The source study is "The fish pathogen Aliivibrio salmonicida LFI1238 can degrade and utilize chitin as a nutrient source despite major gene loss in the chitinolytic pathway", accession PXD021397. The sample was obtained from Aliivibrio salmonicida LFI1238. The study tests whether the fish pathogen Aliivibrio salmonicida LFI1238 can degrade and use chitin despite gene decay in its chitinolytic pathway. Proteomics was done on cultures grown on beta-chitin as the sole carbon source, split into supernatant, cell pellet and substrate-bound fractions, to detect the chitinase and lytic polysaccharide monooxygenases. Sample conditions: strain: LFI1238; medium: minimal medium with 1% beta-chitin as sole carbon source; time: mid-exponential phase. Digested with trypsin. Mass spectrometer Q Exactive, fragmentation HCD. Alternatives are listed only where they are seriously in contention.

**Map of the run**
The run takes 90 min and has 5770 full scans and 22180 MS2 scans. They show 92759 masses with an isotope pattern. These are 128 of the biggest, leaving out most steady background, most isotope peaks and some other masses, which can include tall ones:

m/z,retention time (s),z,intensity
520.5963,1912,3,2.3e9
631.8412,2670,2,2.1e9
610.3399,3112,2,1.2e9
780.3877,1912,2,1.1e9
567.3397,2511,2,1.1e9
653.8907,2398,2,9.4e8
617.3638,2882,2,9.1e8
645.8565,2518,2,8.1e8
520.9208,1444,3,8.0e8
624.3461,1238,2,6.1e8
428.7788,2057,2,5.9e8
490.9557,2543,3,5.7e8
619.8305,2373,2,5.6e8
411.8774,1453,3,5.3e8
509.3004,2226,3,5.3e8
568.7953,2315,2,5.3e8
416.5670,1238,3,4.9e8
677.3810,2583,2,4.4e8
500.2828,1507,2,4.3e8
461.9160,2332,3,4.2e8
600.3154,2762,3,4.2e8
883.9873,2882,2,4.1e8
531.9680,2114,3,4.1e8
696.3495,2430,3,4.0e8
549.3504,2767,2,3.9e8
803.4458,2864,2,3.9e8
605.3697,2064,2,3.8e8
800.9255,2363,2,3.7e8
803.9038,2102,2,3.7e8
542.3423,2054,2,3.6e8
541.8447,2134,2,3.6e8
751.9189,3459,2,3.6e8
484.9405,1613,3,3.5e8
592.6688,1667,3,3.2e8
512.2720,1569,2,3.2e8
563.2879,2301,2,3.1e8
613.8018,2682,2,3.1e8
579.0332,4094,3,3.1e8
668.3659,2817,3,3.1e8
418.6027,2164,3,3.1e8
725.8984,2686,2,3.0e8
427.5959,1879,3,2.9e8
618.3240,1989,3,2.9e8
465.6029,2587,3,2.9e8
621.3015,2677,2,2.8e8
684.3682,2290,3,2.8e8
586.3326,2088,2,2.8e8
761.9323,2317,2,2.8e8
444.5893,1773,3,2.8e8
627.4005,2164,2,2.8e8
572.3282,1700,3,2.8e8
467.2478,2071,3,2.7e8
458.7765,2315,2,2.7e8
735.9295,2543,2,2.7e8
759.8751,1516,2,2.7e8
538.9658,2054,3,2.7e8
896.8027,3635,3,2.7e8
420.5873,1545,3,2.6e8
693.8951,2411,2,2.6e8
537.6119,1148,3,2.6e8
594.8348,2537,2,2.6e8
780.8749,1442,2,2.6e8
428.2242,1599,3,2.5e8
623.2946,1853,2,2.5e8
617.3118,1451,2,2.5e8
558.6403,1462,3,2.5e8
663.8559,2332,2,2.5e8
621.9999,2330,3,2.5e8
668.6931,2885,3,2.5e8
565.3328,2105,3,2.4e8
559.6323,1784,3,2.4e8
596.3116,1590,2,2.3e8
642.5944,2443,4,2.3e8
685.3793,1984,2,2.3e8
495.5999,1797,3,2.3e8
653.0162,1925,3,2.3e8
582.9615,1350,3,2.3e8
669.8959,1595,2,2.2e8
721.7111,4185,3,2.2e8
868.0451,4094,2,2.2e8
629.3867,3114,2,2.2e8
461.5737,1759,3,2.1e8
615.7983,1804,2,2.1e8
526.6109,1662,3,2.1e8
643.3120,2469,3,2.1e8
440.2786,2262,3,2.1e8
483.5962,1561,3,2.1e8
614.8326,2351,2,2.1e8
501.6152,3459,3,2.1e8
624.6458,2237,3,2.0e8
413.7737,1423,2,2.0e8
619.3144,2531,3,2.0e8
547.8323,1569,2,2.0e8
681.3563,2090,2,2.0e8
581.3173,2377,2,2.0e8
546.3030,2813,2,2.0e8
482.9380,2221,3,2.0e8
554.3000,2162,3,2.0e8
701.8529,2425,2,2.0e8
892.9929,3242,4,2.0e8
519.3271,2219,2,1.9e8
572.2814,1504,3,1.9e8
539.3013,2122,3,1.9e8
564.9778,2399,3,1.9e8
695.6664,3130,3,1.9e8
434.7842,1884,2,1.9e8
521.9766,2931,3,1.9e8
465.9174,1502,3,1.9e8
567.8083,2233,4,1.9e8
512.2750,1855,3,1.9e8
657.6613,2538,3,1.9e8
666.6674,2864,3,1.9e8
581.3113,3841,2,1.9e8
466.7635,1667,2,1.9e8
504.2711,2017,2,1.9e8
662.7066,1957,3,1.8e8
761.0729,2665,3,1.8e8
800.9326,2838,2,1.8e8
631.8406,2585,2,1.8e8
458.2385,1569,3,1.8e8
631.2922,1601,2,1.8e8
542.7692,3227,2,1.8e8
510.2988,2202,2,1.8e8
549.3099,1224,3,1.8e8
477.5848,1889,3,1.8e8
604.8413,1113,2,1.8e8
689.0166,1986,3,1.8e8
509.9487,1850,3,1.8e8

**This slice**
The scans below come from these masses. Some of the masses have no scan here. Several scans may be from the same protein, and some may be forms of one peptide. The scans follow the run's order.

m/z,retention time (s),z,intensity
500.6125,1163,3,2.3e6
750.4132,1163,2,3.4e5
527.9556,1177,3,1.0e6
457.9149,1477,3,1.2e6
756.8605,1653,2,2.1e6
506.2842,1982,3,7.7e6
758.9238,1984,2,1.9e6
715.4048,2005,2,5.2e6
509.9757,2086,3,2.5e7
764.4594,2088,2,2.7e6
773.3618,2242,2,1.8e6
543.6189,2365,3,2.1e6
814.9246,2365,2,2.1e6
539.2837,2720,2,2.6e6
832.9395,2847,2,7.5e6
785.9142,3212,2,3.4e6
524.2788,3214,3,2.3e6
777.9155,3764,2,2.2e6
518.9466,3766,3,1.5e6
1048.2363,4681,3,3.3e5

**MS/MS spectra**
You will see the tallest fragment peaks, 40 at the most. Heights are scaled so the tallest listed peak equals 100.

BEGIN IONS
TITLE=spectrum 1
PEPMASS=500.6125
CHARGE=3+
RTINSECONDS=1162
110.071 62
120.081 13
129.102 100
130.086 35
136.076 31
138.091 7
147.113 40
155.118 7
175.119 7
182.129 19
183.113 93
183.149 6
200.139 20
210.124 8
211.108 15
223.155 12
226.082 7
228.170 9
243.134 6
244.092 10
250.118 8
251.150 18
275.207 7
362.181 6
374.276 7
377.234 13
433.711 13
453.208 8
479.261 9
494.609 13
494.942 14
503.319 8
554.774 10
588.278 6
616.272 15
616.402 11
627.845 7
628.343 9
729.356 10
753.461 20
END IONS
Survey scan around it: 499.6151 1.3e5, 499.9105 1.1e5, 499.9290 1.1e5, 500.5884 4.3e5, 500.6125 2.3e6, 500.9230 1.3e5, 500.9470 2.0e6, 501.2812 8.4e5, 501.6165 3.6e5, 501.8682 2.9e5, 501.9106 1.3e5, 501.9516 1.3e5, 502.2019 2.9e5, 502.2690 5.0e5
Hits: {"QVENYIHIEVKK": "99%"}
Annotation:
147.113	y1
275.207	y2
374.276	y3
503.319	y4
616.402	y5
753.461	y6
377.234	y6^2+
129.102	y1-18
130.086	y1-17
627.845	y10-18^2+
628.343	y10-17^2+
210.124	b2-18
211.108	b2-17
453.208	b4-18
616.272	b5-18
729.356	b6-18
433.711	b7-18^2+
554.774	b9-18^2+
200.139	a2
494.609	prec-18^3+
223.155	int(IH-28)
226.082	int(EN-18)
228.170	int(VK)
243.134	int(IE)
244.092	int(EN)
251.150	int(IH)
479.261	int(HIEV)
110.071	imm H
136.076	imm Y
494.942	prec-18^3+ isotope

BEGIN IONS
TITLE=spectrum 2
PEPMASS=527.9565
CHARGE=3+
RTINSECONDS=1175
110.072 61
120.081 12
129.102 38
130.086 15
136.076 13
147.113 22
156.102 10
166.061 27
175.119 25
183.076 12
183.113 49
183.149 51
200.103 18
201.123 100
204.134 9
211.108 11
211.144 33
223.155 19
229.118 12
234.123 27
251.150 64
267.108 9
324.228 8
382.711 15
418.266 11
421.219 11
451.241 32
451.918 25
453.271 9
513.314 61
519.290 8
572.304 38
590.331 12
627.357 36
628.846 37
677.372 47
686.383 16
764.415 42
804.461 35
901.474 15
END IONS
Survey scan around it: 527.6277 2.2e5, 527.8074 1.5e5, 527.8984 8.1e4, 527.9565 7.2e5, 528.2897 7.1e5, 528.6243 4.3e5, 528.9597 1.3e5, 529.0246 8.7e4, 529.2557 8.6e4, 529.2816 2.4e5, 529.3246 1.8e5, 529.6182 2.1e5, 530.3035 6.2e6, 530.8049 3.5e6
Hits: {"EVPLLEHHNPQIR": "99%"}
Annotation:
175.119	y1
513.314	y4
627.357	y5
764.415	y6
382.711	y6^2+
901.474	y7
451.241	y7^2+
572.304	y9^2+
628.846	y10^2+
677.372	y11^2+
451.918	y11^3+
229.118	b2
211.108	b2-18
201.123	a2
183.149	int(PL-28)
211.144	int(PL)
267.108	int(EH)
324.228	int(PLL)
453.271	int(PLLE)
590.331	int(PLLEH)
110.072	imm H

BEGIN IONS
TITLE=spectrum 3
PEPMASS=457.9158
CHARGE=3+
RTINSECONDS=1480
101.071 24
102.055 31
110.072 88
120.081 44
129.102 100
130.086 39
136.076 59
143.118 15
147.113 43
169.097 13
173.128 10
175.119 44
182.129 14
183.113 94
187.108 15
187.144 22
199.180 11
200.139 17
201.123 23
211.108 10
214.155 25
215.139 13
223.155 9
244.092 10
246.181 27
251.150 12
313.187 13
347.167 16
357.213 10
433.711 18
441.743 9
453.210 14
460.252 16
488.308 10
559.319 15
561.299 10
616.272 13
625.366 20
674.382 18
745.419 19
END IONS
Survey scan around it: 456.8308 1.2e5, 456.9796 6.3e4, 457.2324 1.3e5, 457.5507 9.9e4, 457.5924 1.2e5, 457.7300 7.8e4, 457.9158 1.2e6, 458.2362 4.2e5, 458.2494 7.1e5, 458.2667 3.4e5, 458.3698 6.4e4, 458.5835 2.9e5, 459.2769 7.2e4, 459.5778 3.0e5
Relative to scan 1, this peptide measures about 128.09 Da lighter. Recurring here: that scan's y1. Shifted by that mass, divided by the ion's charge: that scan's y3 to 246.181 (y2 here), y5 to 488.308 (y4 here), y6 to 625.366 (y5 here), y6^2+ to 313.187 (y5^2+ here).
Hits: {"QVENYIHIEVK": "90%"}
Annotation:
147.113	y1
246.181	y2
488.308	y4
625.366	y5
313.187	y5^2+
129.102	y1-18
130.086	y1-17
357.213	y3-18
211.108	b2-17
453.210	b4-18
616.272	b5-18
433.711	b7-18^2+
101.071	a1
200.139	a2
223.155	int(IH-28)
244.092	int(EN)
251.150	int(IH)
102.055	imm E
110.072	imm H
136.076	imm Y
Likely also present: VDFQHSVVIGDR (3+), giving y1 175.119, y3 347.167, y4 460.252, y5 559.319, y7 745.419

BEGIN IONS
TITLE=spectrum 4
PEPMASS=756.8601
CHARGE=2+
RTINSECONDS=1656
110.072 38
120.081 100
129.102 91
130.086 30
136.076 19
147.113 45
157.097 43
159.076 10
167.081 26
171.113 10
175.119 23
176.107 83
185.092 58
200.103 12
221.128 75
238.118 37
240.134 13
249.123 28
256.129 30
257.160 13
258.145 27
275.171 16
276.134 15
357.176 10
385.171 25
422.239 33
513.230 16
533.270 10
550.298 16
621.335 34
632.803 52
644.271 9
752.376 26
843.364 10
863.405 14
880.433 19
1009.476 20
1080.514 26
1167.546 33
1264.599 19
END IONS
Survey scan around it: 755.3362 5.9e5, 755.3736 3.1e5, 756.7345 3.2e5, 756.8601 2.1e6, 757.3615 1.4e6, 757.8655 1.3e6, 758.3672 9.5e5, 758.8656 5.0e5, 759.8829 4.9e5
Hits: no peptide assigned

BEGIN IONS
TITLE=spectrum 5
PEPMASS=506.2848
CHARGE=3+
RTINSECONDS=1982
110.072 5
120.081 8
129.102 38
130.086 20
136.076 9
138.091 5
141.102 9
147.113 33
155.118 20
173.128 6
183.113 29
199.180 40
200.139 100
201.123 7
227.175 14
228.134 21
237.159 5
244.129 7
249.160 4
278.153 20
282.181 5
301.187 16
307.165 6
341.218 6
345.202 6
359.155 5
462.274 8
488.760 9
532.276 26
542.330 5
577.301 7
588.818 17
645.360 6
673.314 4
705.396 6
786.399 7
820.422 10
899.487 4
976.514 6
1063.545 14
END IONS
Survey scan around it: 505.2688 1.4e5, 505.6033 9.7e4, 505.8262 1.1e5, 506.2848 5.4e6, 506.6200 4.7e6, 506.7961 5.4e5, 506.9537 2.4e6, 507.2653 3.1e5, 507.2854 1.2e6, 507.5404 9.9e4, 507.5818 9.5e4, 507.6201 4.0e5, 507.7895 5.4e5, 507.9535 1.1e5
Hits: {"NLLLSGVDKDAIMK": "99%"}
Annotation:
147.113	y1
278.153	y2
462.274	y4
577.301	y5
705.396	y6
820.422	y7
976.514	y9
488.760	y9^2+
1063.545	y10
532.276	y10^2+
588.818	y11^2+
645.360	y12^2+
228.134	b2
341.218	b3
129.102	y1-18
130.086	y1-17
200.139	a2
173.128	int(LS-28)
183.113	int(LS-18)
199.180	int(LL-28)
201.123	int(LS)
227.175	int(LL)
244.129	int(DK)
359.155	int(DKD)

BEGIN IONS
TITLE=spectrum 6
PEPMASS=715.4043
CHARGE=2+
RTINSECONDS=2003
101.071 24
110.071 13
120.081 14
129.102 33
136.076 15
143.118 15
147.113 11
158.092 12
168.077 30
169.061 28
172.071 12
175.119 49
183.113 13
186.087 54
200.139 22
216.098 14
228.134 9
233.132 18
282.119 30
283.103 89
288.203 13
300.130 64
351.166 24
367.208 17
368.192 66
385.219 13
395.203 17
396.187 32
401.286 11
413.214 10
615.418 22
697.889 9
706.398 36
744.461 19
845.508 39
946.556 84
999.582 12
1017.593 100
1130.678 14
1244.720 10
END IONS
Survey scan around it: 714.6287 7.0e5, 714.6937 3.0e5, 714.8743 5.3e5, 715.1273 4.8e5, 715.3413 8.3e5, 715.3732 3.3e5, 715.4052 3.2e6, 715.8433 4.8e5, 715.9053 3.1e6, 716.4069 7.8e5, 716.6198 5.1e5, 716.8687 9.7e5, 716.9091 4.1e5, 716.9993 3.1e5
Hits: {"QGNIATTETLLIR": "99%"}
Annotation:
175.119	y1
288.203	y2
401.286	y3
615.418	y5
744.461	y6
845.508	y7
946.556	y8
1017.593	y9
1130.678	y10
1244.720	y11
186.087	b2
300.130	b3
413.214	b4
999.582	y9-18
168.077	b2-18
169.061	b2-17
282.119	b3-18
283.103	b3-17
395.203	b4-18
396.187	b4-17
101.071	a1
158.092	a2
385.219	a4
706.398	prec-18^2+
172.071	int(GN)
200.139	int(NI-28)
228.134	int(NI)

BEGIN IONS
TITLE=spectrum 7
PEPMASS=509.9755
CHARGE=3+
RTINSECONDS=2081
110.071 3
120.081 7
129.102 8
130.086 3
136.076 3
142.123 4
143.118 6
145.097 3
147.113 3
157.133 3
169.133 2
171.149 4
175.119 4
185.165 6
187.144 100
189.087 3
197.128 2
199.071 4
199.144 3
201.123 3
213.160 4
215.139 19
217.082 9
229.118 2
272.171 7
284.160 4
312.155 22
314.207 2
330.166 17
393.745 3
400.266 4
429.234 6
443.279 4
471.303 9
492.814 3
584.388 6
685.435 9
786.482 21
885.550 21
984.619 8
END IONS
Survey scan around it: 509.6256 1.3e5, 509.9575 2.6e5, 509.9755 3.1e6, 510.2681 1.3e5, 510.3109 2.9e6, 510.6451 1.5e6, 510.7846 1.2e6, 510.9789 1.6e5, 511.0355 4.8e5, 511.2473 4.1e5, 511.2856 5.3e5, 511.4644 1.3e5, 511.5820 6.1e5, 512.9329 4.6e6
Hits: {"TLDTLVVTTLAKPR": "99%"}
Annotation:
175.119	y1
272.171	y2
400.266	y3
471.303	y4
584.388	y5
685.435	y6
786.482	y7
393.745	y7^2+
885.550	y8
443.279	y8^2+
984.619	y9
492.814	y9^2+
215.139	b2
330.166	b3
197.128	b2-18
312.155	b3-18
187.144	a2
171.149	int(VV-28)
185.165	int(LV-28)
189.087	int(DT-28)
199.071	int(DT-18)
199.144	int(VV)
201.123	int(VT)
213.160	int(LV)
217.082	int(DT)
229.118	int(LD)
314.207	int(TLV)
429.234	int(DTLV)

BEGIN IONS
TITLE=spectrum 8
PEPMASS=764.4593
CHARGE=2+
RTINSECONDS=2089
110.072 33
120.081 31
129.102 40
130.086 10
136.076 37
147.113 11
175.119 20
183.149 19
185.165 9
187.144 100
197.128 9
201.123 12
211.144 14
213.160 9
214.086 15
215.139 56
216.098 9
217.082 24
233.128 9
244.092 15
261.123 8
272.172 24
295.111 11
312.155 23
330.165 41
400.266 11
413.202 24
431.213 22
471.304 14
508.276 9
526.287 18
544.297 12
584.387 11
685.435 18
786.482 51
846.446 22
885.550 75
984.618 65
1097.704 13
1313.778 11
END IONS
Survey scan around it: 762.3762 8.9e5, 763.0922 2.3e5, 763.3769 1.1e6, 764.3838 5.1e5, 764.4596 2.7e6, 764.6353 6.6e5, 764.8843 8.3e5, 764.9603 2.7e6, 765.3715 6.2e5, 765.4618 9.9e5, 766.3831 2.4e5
The same neutral mass as scan 7, in a different charge state and at about the same time. The peaks in common include scan 7's y2, y3, y4, y5, y6, y7, y8 and y9.
Hits: {"TLDTLVVTTLAKPR": "99%"}
Annotation:
175.119	y1
272.172	y2
400.266	y3
471.304	y4
584.387	y5
685.435	y6
786.482	y7
885.550	y8
984.618	y9
1097.704	y10
1313.778	y12
215.139	b2
330.165	b3
431.213	b4
544.297	b5
197.128	b2-18
312.155	b3-18
413.202	b4-18
526.287	b5-18
187.144	a2
185.165	int(LV-28)
201.123	int(VT)
213.160	int(LV)
217.082	int(DT)

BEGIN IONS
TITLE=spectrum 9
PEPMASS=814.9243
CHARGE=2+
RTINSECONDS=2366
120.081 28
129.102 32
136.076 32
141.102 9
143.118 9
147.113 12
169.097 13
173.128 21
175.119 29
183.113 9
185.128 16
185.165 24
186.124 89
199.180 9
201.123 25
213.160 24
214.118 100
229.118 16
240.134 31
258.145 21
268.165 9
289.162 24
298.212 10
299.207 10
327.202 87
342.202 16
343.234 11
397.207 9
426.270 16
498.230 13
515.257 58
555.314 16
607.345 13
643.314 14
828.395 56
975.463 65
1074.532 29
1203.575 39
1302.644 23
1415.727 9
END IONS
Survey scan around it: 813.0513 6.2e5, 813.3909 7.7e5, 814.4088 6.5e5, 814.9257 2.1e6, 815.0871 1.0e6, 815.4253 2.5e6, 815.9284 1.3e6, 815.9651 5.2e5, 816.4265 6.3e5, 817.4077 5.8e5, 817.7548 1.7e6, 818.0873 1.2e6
Hits: {"NVLVEVFGQQPENR": "99%"}
Annotation:
175.119	y1
289.162	y2
515.257	y4
643.314	y5
828.395	y7
975.463	y8
1074.532	y9
1203.575	y10
1302.644	y11
1415.727	y12
214.118	b2
327.202	b3
426.270	b4
555.314	b5
498.230	y4-17
186.124	a2
299.207	a3
185.165	int(VL-28)
201.123	int(VE-28)
213.160	int(VL)
229.118	int(VE)
342.202	int(LVE)
120.081	imm F

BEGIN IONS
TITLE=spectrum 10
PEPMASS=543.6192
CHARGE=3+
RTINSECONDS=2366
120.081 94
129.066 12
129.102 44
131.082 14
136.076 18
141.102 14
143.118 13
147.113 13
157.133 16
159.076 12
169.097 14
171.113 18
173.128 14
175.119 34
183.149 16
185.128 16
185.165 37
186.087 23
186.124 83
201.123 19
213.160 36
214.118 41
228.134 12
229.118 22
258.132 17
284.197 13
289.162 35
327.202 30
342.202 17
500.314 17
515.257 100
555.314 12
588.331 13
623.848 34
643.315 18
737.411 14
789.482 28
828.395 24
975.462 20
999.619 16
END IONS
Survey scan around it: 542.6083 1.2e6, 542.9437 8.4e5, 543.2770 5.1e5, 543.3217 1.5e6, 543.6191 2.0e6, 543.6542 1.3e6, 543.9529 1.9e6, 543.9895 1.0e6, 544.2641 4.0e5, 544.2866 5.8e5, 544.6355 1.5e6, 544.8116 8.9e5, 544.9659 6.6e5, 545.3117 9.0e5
Same neutral mass as scan 9, at another charge and at about the same time. Shared peaks include scan 9's b3, b5, y1, y2, y4, y5, y7 and y8.
Hits: {"NVLVEVFGQQPENR": "99%"}
Annotation:
175.119	y1
289.162	y2
515.257	y4
258.132	y4^2+
643.315	y5
828.395	y7
975.462	y8
214.118	b2
327.202	b3
555.314	b5
186.124	a2
185.165	int(VL-28)
186.087	int(GQ)
201.123	int(VE-28)
213.160	int(VL)
229.118	int(VE)
342.202	int(LVE)
120.081	imm F

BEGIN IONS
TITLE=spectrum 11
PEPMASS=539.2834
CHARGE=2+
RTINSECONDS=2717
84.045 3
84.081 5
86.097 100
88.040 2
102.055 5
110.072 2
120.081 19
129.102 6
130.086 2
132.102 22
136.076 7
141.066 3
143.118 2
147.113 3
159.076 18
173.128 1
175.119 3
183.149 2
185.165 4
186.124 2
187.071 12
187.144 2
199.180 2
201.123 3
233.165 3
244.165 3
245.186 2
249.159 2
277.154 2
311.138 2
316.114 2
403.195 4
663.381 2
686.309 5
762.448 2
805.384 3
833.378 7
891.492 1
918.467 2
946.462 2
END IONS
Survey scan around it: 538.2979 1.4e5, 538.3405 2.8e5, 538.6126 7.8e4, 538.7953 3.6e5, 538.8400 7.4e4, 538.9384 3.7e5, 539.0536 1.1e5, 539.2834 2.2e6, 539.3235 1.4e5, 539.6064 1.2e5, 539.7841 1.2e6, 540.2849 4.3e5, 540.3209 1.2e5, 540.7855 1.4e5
Hits: {"DAEVRDFIL": "99%"}
Annotation:
132.102	y1
245.186	y2
663.381	y5
762.448	y6
891.492	y7
187.071	b2
316.114	b3
686.309	b6
833.378	b7
946.462	b8
88.040	a1
159.076	a2
805.384	a7
918.467	a8
84.045	imm E-18
86.097	imm L/I
102.055	imm E
120.081	imm F

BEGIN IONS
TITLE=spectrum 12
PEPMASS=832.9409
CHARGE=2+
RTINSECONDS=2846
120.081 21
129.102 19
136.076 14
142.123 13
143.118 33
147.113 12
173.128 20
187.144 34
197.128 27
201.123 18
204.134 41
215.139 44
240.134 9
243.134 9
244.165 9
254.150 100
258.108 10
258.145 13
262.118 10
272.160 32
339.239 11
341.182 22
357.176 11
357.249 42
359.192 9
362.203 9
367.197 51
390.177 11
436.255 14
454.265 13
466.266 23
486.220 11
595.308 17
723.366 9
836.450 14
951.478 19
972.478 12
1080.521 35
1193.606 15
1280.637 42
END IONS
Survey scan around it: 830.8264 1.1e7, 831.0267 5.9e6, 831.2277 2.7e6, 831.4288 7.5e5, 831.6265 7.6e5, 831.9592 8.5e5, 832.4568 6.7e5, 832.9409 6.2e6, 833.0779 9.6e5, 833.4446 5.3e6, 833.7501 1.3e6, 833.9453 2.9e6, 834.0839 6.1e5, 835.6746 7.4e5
Hits: {"LTGISIEDLQEVYGK": "99%"}
Annotation:
147.113	y1
204.134	y2
367.197	y3
466.266	y4
595.308	y5
723.366	y6
836.450	y7
951.478	y8
1080.521	y9
1193.606	y10
1280.637	y11
215.139	b2
272.160	b3
129.102	y1-18
197.128	b2-18
254.150	b3-18
454.265	b5-18
187.144	a2
244.165	a3
173.128	int(IS-28)
201.123	int(IS)
240.134	int(GIS-18)
243.134	int(IE)
258.108	int(QE)
258.145	int(GIS)
357.176	int(DLQ)
359.192	int(TGIS)
486.220	int(EDLQ)
136.076	imm Y

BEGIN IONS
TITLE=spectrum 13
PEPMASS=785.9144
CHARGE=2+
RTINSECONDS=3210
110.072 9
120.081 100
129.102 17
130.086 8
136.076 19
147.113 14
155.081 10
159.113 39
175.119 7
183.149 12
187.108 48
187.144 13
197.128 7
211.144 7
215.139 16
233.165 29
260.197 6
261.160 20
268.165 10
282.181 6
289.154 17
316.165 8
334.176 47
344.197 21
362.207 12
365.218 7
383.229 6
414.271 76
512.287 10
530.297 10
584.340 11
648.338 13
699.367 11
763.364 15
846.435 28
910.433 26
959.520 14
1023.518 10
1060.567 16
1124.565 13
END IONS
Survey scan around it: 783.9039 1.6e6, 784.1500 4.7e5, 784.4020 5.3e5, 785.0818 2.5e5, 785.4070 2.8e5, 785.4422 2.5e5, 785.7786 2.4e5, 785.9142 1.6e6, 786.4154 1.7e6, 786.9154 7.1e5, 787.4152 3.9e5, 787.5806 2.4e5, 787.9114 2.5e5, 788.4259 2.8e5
Hits: {"SVFLTLFDSM[Oxidation]PGLK": "99%"}
Annotation:
147.113	y1
260.197	y2
414.271	y4
648.338	y6
763.364	y7
910.433	y8
1023.518	y9
1124.565	y10
187.108	b2
334.176	b3
129.102	y1-18
130.086	y1-17
584.340	y6-64
699.367	y7-64
846.435	y8-64
959.520	y9-64
1060.567	y10-64
316.165	b3-18
530.297	b5-18
159.113	a2
155.081	int(PG)
187.144	int(LT-28)
197.128	int(LT-18)
215.139	int(LT)
233.165	int(FL-28)
261.160	int(FL)
268.165	int(PGL)
344.197	int(FLT-18)
362.207	int(FLT)
120.081	imm F

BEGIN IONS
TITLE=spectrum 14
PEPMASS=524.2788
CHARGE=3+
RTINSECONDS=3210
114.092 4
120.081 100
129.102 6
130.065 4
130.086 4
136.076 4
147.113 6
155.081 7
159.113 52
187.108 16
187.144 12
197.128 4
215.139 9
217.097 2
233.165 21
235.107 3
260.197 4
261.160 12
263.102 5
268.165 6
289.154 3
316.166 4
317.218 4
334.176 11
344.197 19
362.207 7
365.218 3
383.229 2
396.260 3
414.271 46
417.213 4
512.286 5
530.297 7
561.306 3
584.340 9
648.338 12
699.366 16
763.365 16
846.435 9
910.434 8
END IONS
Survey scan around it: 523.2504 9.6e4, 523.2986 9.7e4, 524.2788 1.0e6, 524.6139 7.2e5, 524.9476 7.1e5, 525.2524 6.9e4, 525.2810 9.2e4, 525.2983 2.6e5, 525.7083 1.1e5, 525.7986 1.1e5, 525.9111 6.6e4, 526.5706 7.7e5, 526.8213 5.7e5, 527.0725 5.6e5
The same neutral mass as scan 13, at another charge and at about the same time. Shared peaks include scan 13's b2, b3, y1, y2, y4, y6, y7 and y8.
Hits: {"SVFLTLFDSM[Oxidation]PGLK": "99%"}
Annotation:
147.113	y1
260.197	y2
317.218	y3
159.113	y3^2+
414.271	y4
561.306	y5
648.338	y6
763.365	y7
910.434	y8
187.108	b2
334.176	b3
129.102	y1-18
130.086	y1-17
396.260	y4-18
584.340	y6-64
699.366	y7-64
846.435	y8-64
316.166	b3-18
530.297	b5-18
155.081	int(PG)
187.144	int(LT-28)
197.128	int(LT-18)
215.139	int(LT)
233.165	int(FL-28)
235.107	int(FD-28)
261.160	int(FL)
263.102	int(FD)
268.165	int(PGL)
344.197	int(FLT-18)
362.207	int(FLT)
120.081	imm F

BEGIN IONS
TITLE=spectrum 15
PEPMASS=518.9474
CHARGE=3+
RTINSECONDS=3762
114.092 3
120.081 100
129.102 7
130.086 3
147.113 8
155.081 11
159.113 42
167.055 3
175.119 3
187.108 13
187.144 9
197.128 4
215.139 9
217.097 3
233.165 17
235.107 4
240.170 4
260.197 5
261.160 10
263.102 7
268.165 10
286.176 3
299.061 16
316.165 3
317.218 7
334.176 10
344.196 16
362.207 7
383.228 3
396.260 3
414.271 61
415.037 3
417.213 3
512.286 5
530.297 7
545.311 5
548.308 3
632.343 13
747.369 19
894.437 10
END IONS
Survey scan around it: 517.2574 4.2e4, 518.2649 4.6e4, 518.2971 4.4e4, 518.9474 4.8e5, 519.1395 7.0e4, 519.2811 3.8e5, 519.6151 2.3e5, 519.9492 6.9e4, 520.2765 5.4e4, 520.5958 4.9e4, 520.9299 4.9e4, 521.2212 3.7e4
Against scan 13, the neutral mass is about 15.99 Da lighter. Shared peaks include that scan's b2, b3, y1, y2 and y4. Moved by the same mass: that scan's y6 to 632.343, y7 to 747.369, y8 to 894.437.
Hits: {"SVFLTLFDSMPGLK": "99%"}
Annotation:
147.113	y1
260.197	y2
317.218	y3
159.113	y3^2+
414.271	y4
545.311	y5
632.343	y6
747.369	y7
894.437	y8
187.108	b2
334.176	b3
548.308	b5
129.102	y1-18
130.086	y1-17
396.260	y4-18
316.165	b3-18
530.297	b5-18
155.081	int(PG)
187.144	int(LT-28)
197.128	int(LT-18)
215.139	int(LT)
233.165	int(FL-28)
235.107	int(FD-28)
261.160	int(FL)
263.102	int(FD)
268.165	int(PGL)
344.196	int(FLT-18)
362.207	int(FLT)
120.081	imm F

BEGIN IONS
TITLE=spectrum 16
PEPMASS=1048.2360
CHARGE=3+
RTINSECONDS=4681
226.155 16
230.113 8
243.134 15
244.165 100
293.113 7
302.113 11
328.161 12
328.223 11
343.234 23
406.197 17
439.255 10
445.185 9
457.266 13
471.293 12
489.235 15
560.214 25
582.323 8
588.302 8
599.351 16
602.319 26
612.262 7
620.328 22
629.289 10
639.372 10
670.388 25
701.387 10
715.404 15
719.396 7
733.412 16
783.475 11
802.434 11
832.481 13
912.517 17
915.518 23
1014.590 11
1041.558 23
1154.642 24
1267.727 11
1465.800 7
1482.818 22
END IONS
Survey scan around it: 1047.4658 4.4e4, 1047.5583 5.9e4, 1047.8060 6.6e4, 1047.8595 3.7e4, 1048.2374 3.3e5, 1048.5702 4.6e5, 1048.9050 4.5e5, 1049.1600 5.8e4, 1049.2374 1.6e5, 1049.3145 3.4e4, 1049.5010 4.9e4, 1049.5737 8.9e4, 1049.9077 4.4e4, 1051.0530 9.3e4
Hits: {"TLIEYLVTVGETQNVNTLLEELAQQVPK": "99%"}
Annotation:
244.165	y2
343.234	y3
471.293	y4
599.351	y5
670.388	y6
783.475	y7
912.517	y8
1041.558	y9
1154.642	y10
1267.727	y11
1482.818	y13
328.223	b3
457.266	b4
620.328	b5
733.412	b6
832.481	b7
226.155	y2-18
582.323	y5-17
1465.800	y13-17
439.255	b4-18
602.319	b5-18
715.404	b6-18
915.518	b8-18
1014.590	b9-18
230.113	int(TQ)
243.134	int(IE)
293.113	int(EY)
328.161	int(NVN)
406.197	int(IEY)

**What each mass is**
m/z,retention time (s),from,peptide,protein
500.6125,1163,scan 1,QVENYIHIEVKK,Heme binding protein (B6ESS0)
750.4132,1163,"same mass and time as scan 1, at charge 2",QVENYIHIEVKK,Heme binding protein (B6ESS0)
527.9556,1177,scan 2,EVPLLEHHNPQIR,Flagellar protein FliL (B6ENU4)
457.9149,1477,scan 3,QVENYIHIEVK,Heme binding protein (B6ESS0)
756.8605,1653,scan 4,unassigned,-
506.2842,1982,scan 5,NLLLSGVDKDAIMK,Transposase (B6ENY2)
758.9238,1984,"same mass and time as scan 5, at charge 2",NLLLSGVDKDAIMK,Transposase (B6ENY2)
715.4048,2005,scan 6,QGNIATTETLLIR,glpX
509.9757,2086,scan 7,TLDTLVVTTLAKPR,glpX
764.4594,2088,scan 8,TLDTLVVTTLAKPR,glpX
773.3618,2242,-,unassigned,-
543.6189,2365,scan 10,NVLVEVFGQQPENR,Flagellar protein FliL (B6ENU4)
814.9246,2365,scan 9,NVLVEVFGQQPENR,Flagellar protein FliL (B6ENU4)
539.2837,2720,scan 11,DAEVRDFIL,glpX
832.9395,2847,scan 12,LTGISIEDLQEVYGK,Heme binding protein (B6ESS0)
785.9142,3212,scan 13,SVFLTLFDSM[Oxidation]PGLK,Heme binding protein (B6ESS0)
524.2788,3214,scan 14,SVFLTLFDSM[Oxidation]PGLK,Heme binding protein (B6ESS0)
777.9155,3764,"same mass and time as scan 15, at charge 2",SVFLTLFDSMPGLK,Heme binding protein (B6ESS0)
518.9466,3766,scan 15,SVFLTLFDSMPGLK,Heme binding protein (B6ESS0)
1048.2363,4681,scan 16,TLIEYLVTVGETQNVNTLLEELAQQVPK,Transposase (B6ENY2)

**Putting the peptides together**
- Scans 1, 3, 12, 13, 14 and 15: 4 peptides of Heme binding protein (VSAL_II1013, B6ESS0). These scans cover residues 56-84 and 96-107 of its 177 residues.
- Scans 2, 9 and 10: 2 peptides of Flagellar protein FliL (VSAL_I2897, B6ENU4). These scans cover residues 68-94 of its 136 residues.
- Scans 5 and 16: 2 peptides of Transposase (VSAL_I0029, B6ENY2). These scans cover residues 211-238 and 293-306 of its 320 residues.
- Scans 6, 7, 8 and 11: 3 peptides of Fructose-1,6-bisphosphatase (glpX, B6EPL8). These scans cover residues 152-165, 296-308 and 327-335 of its 335 residues.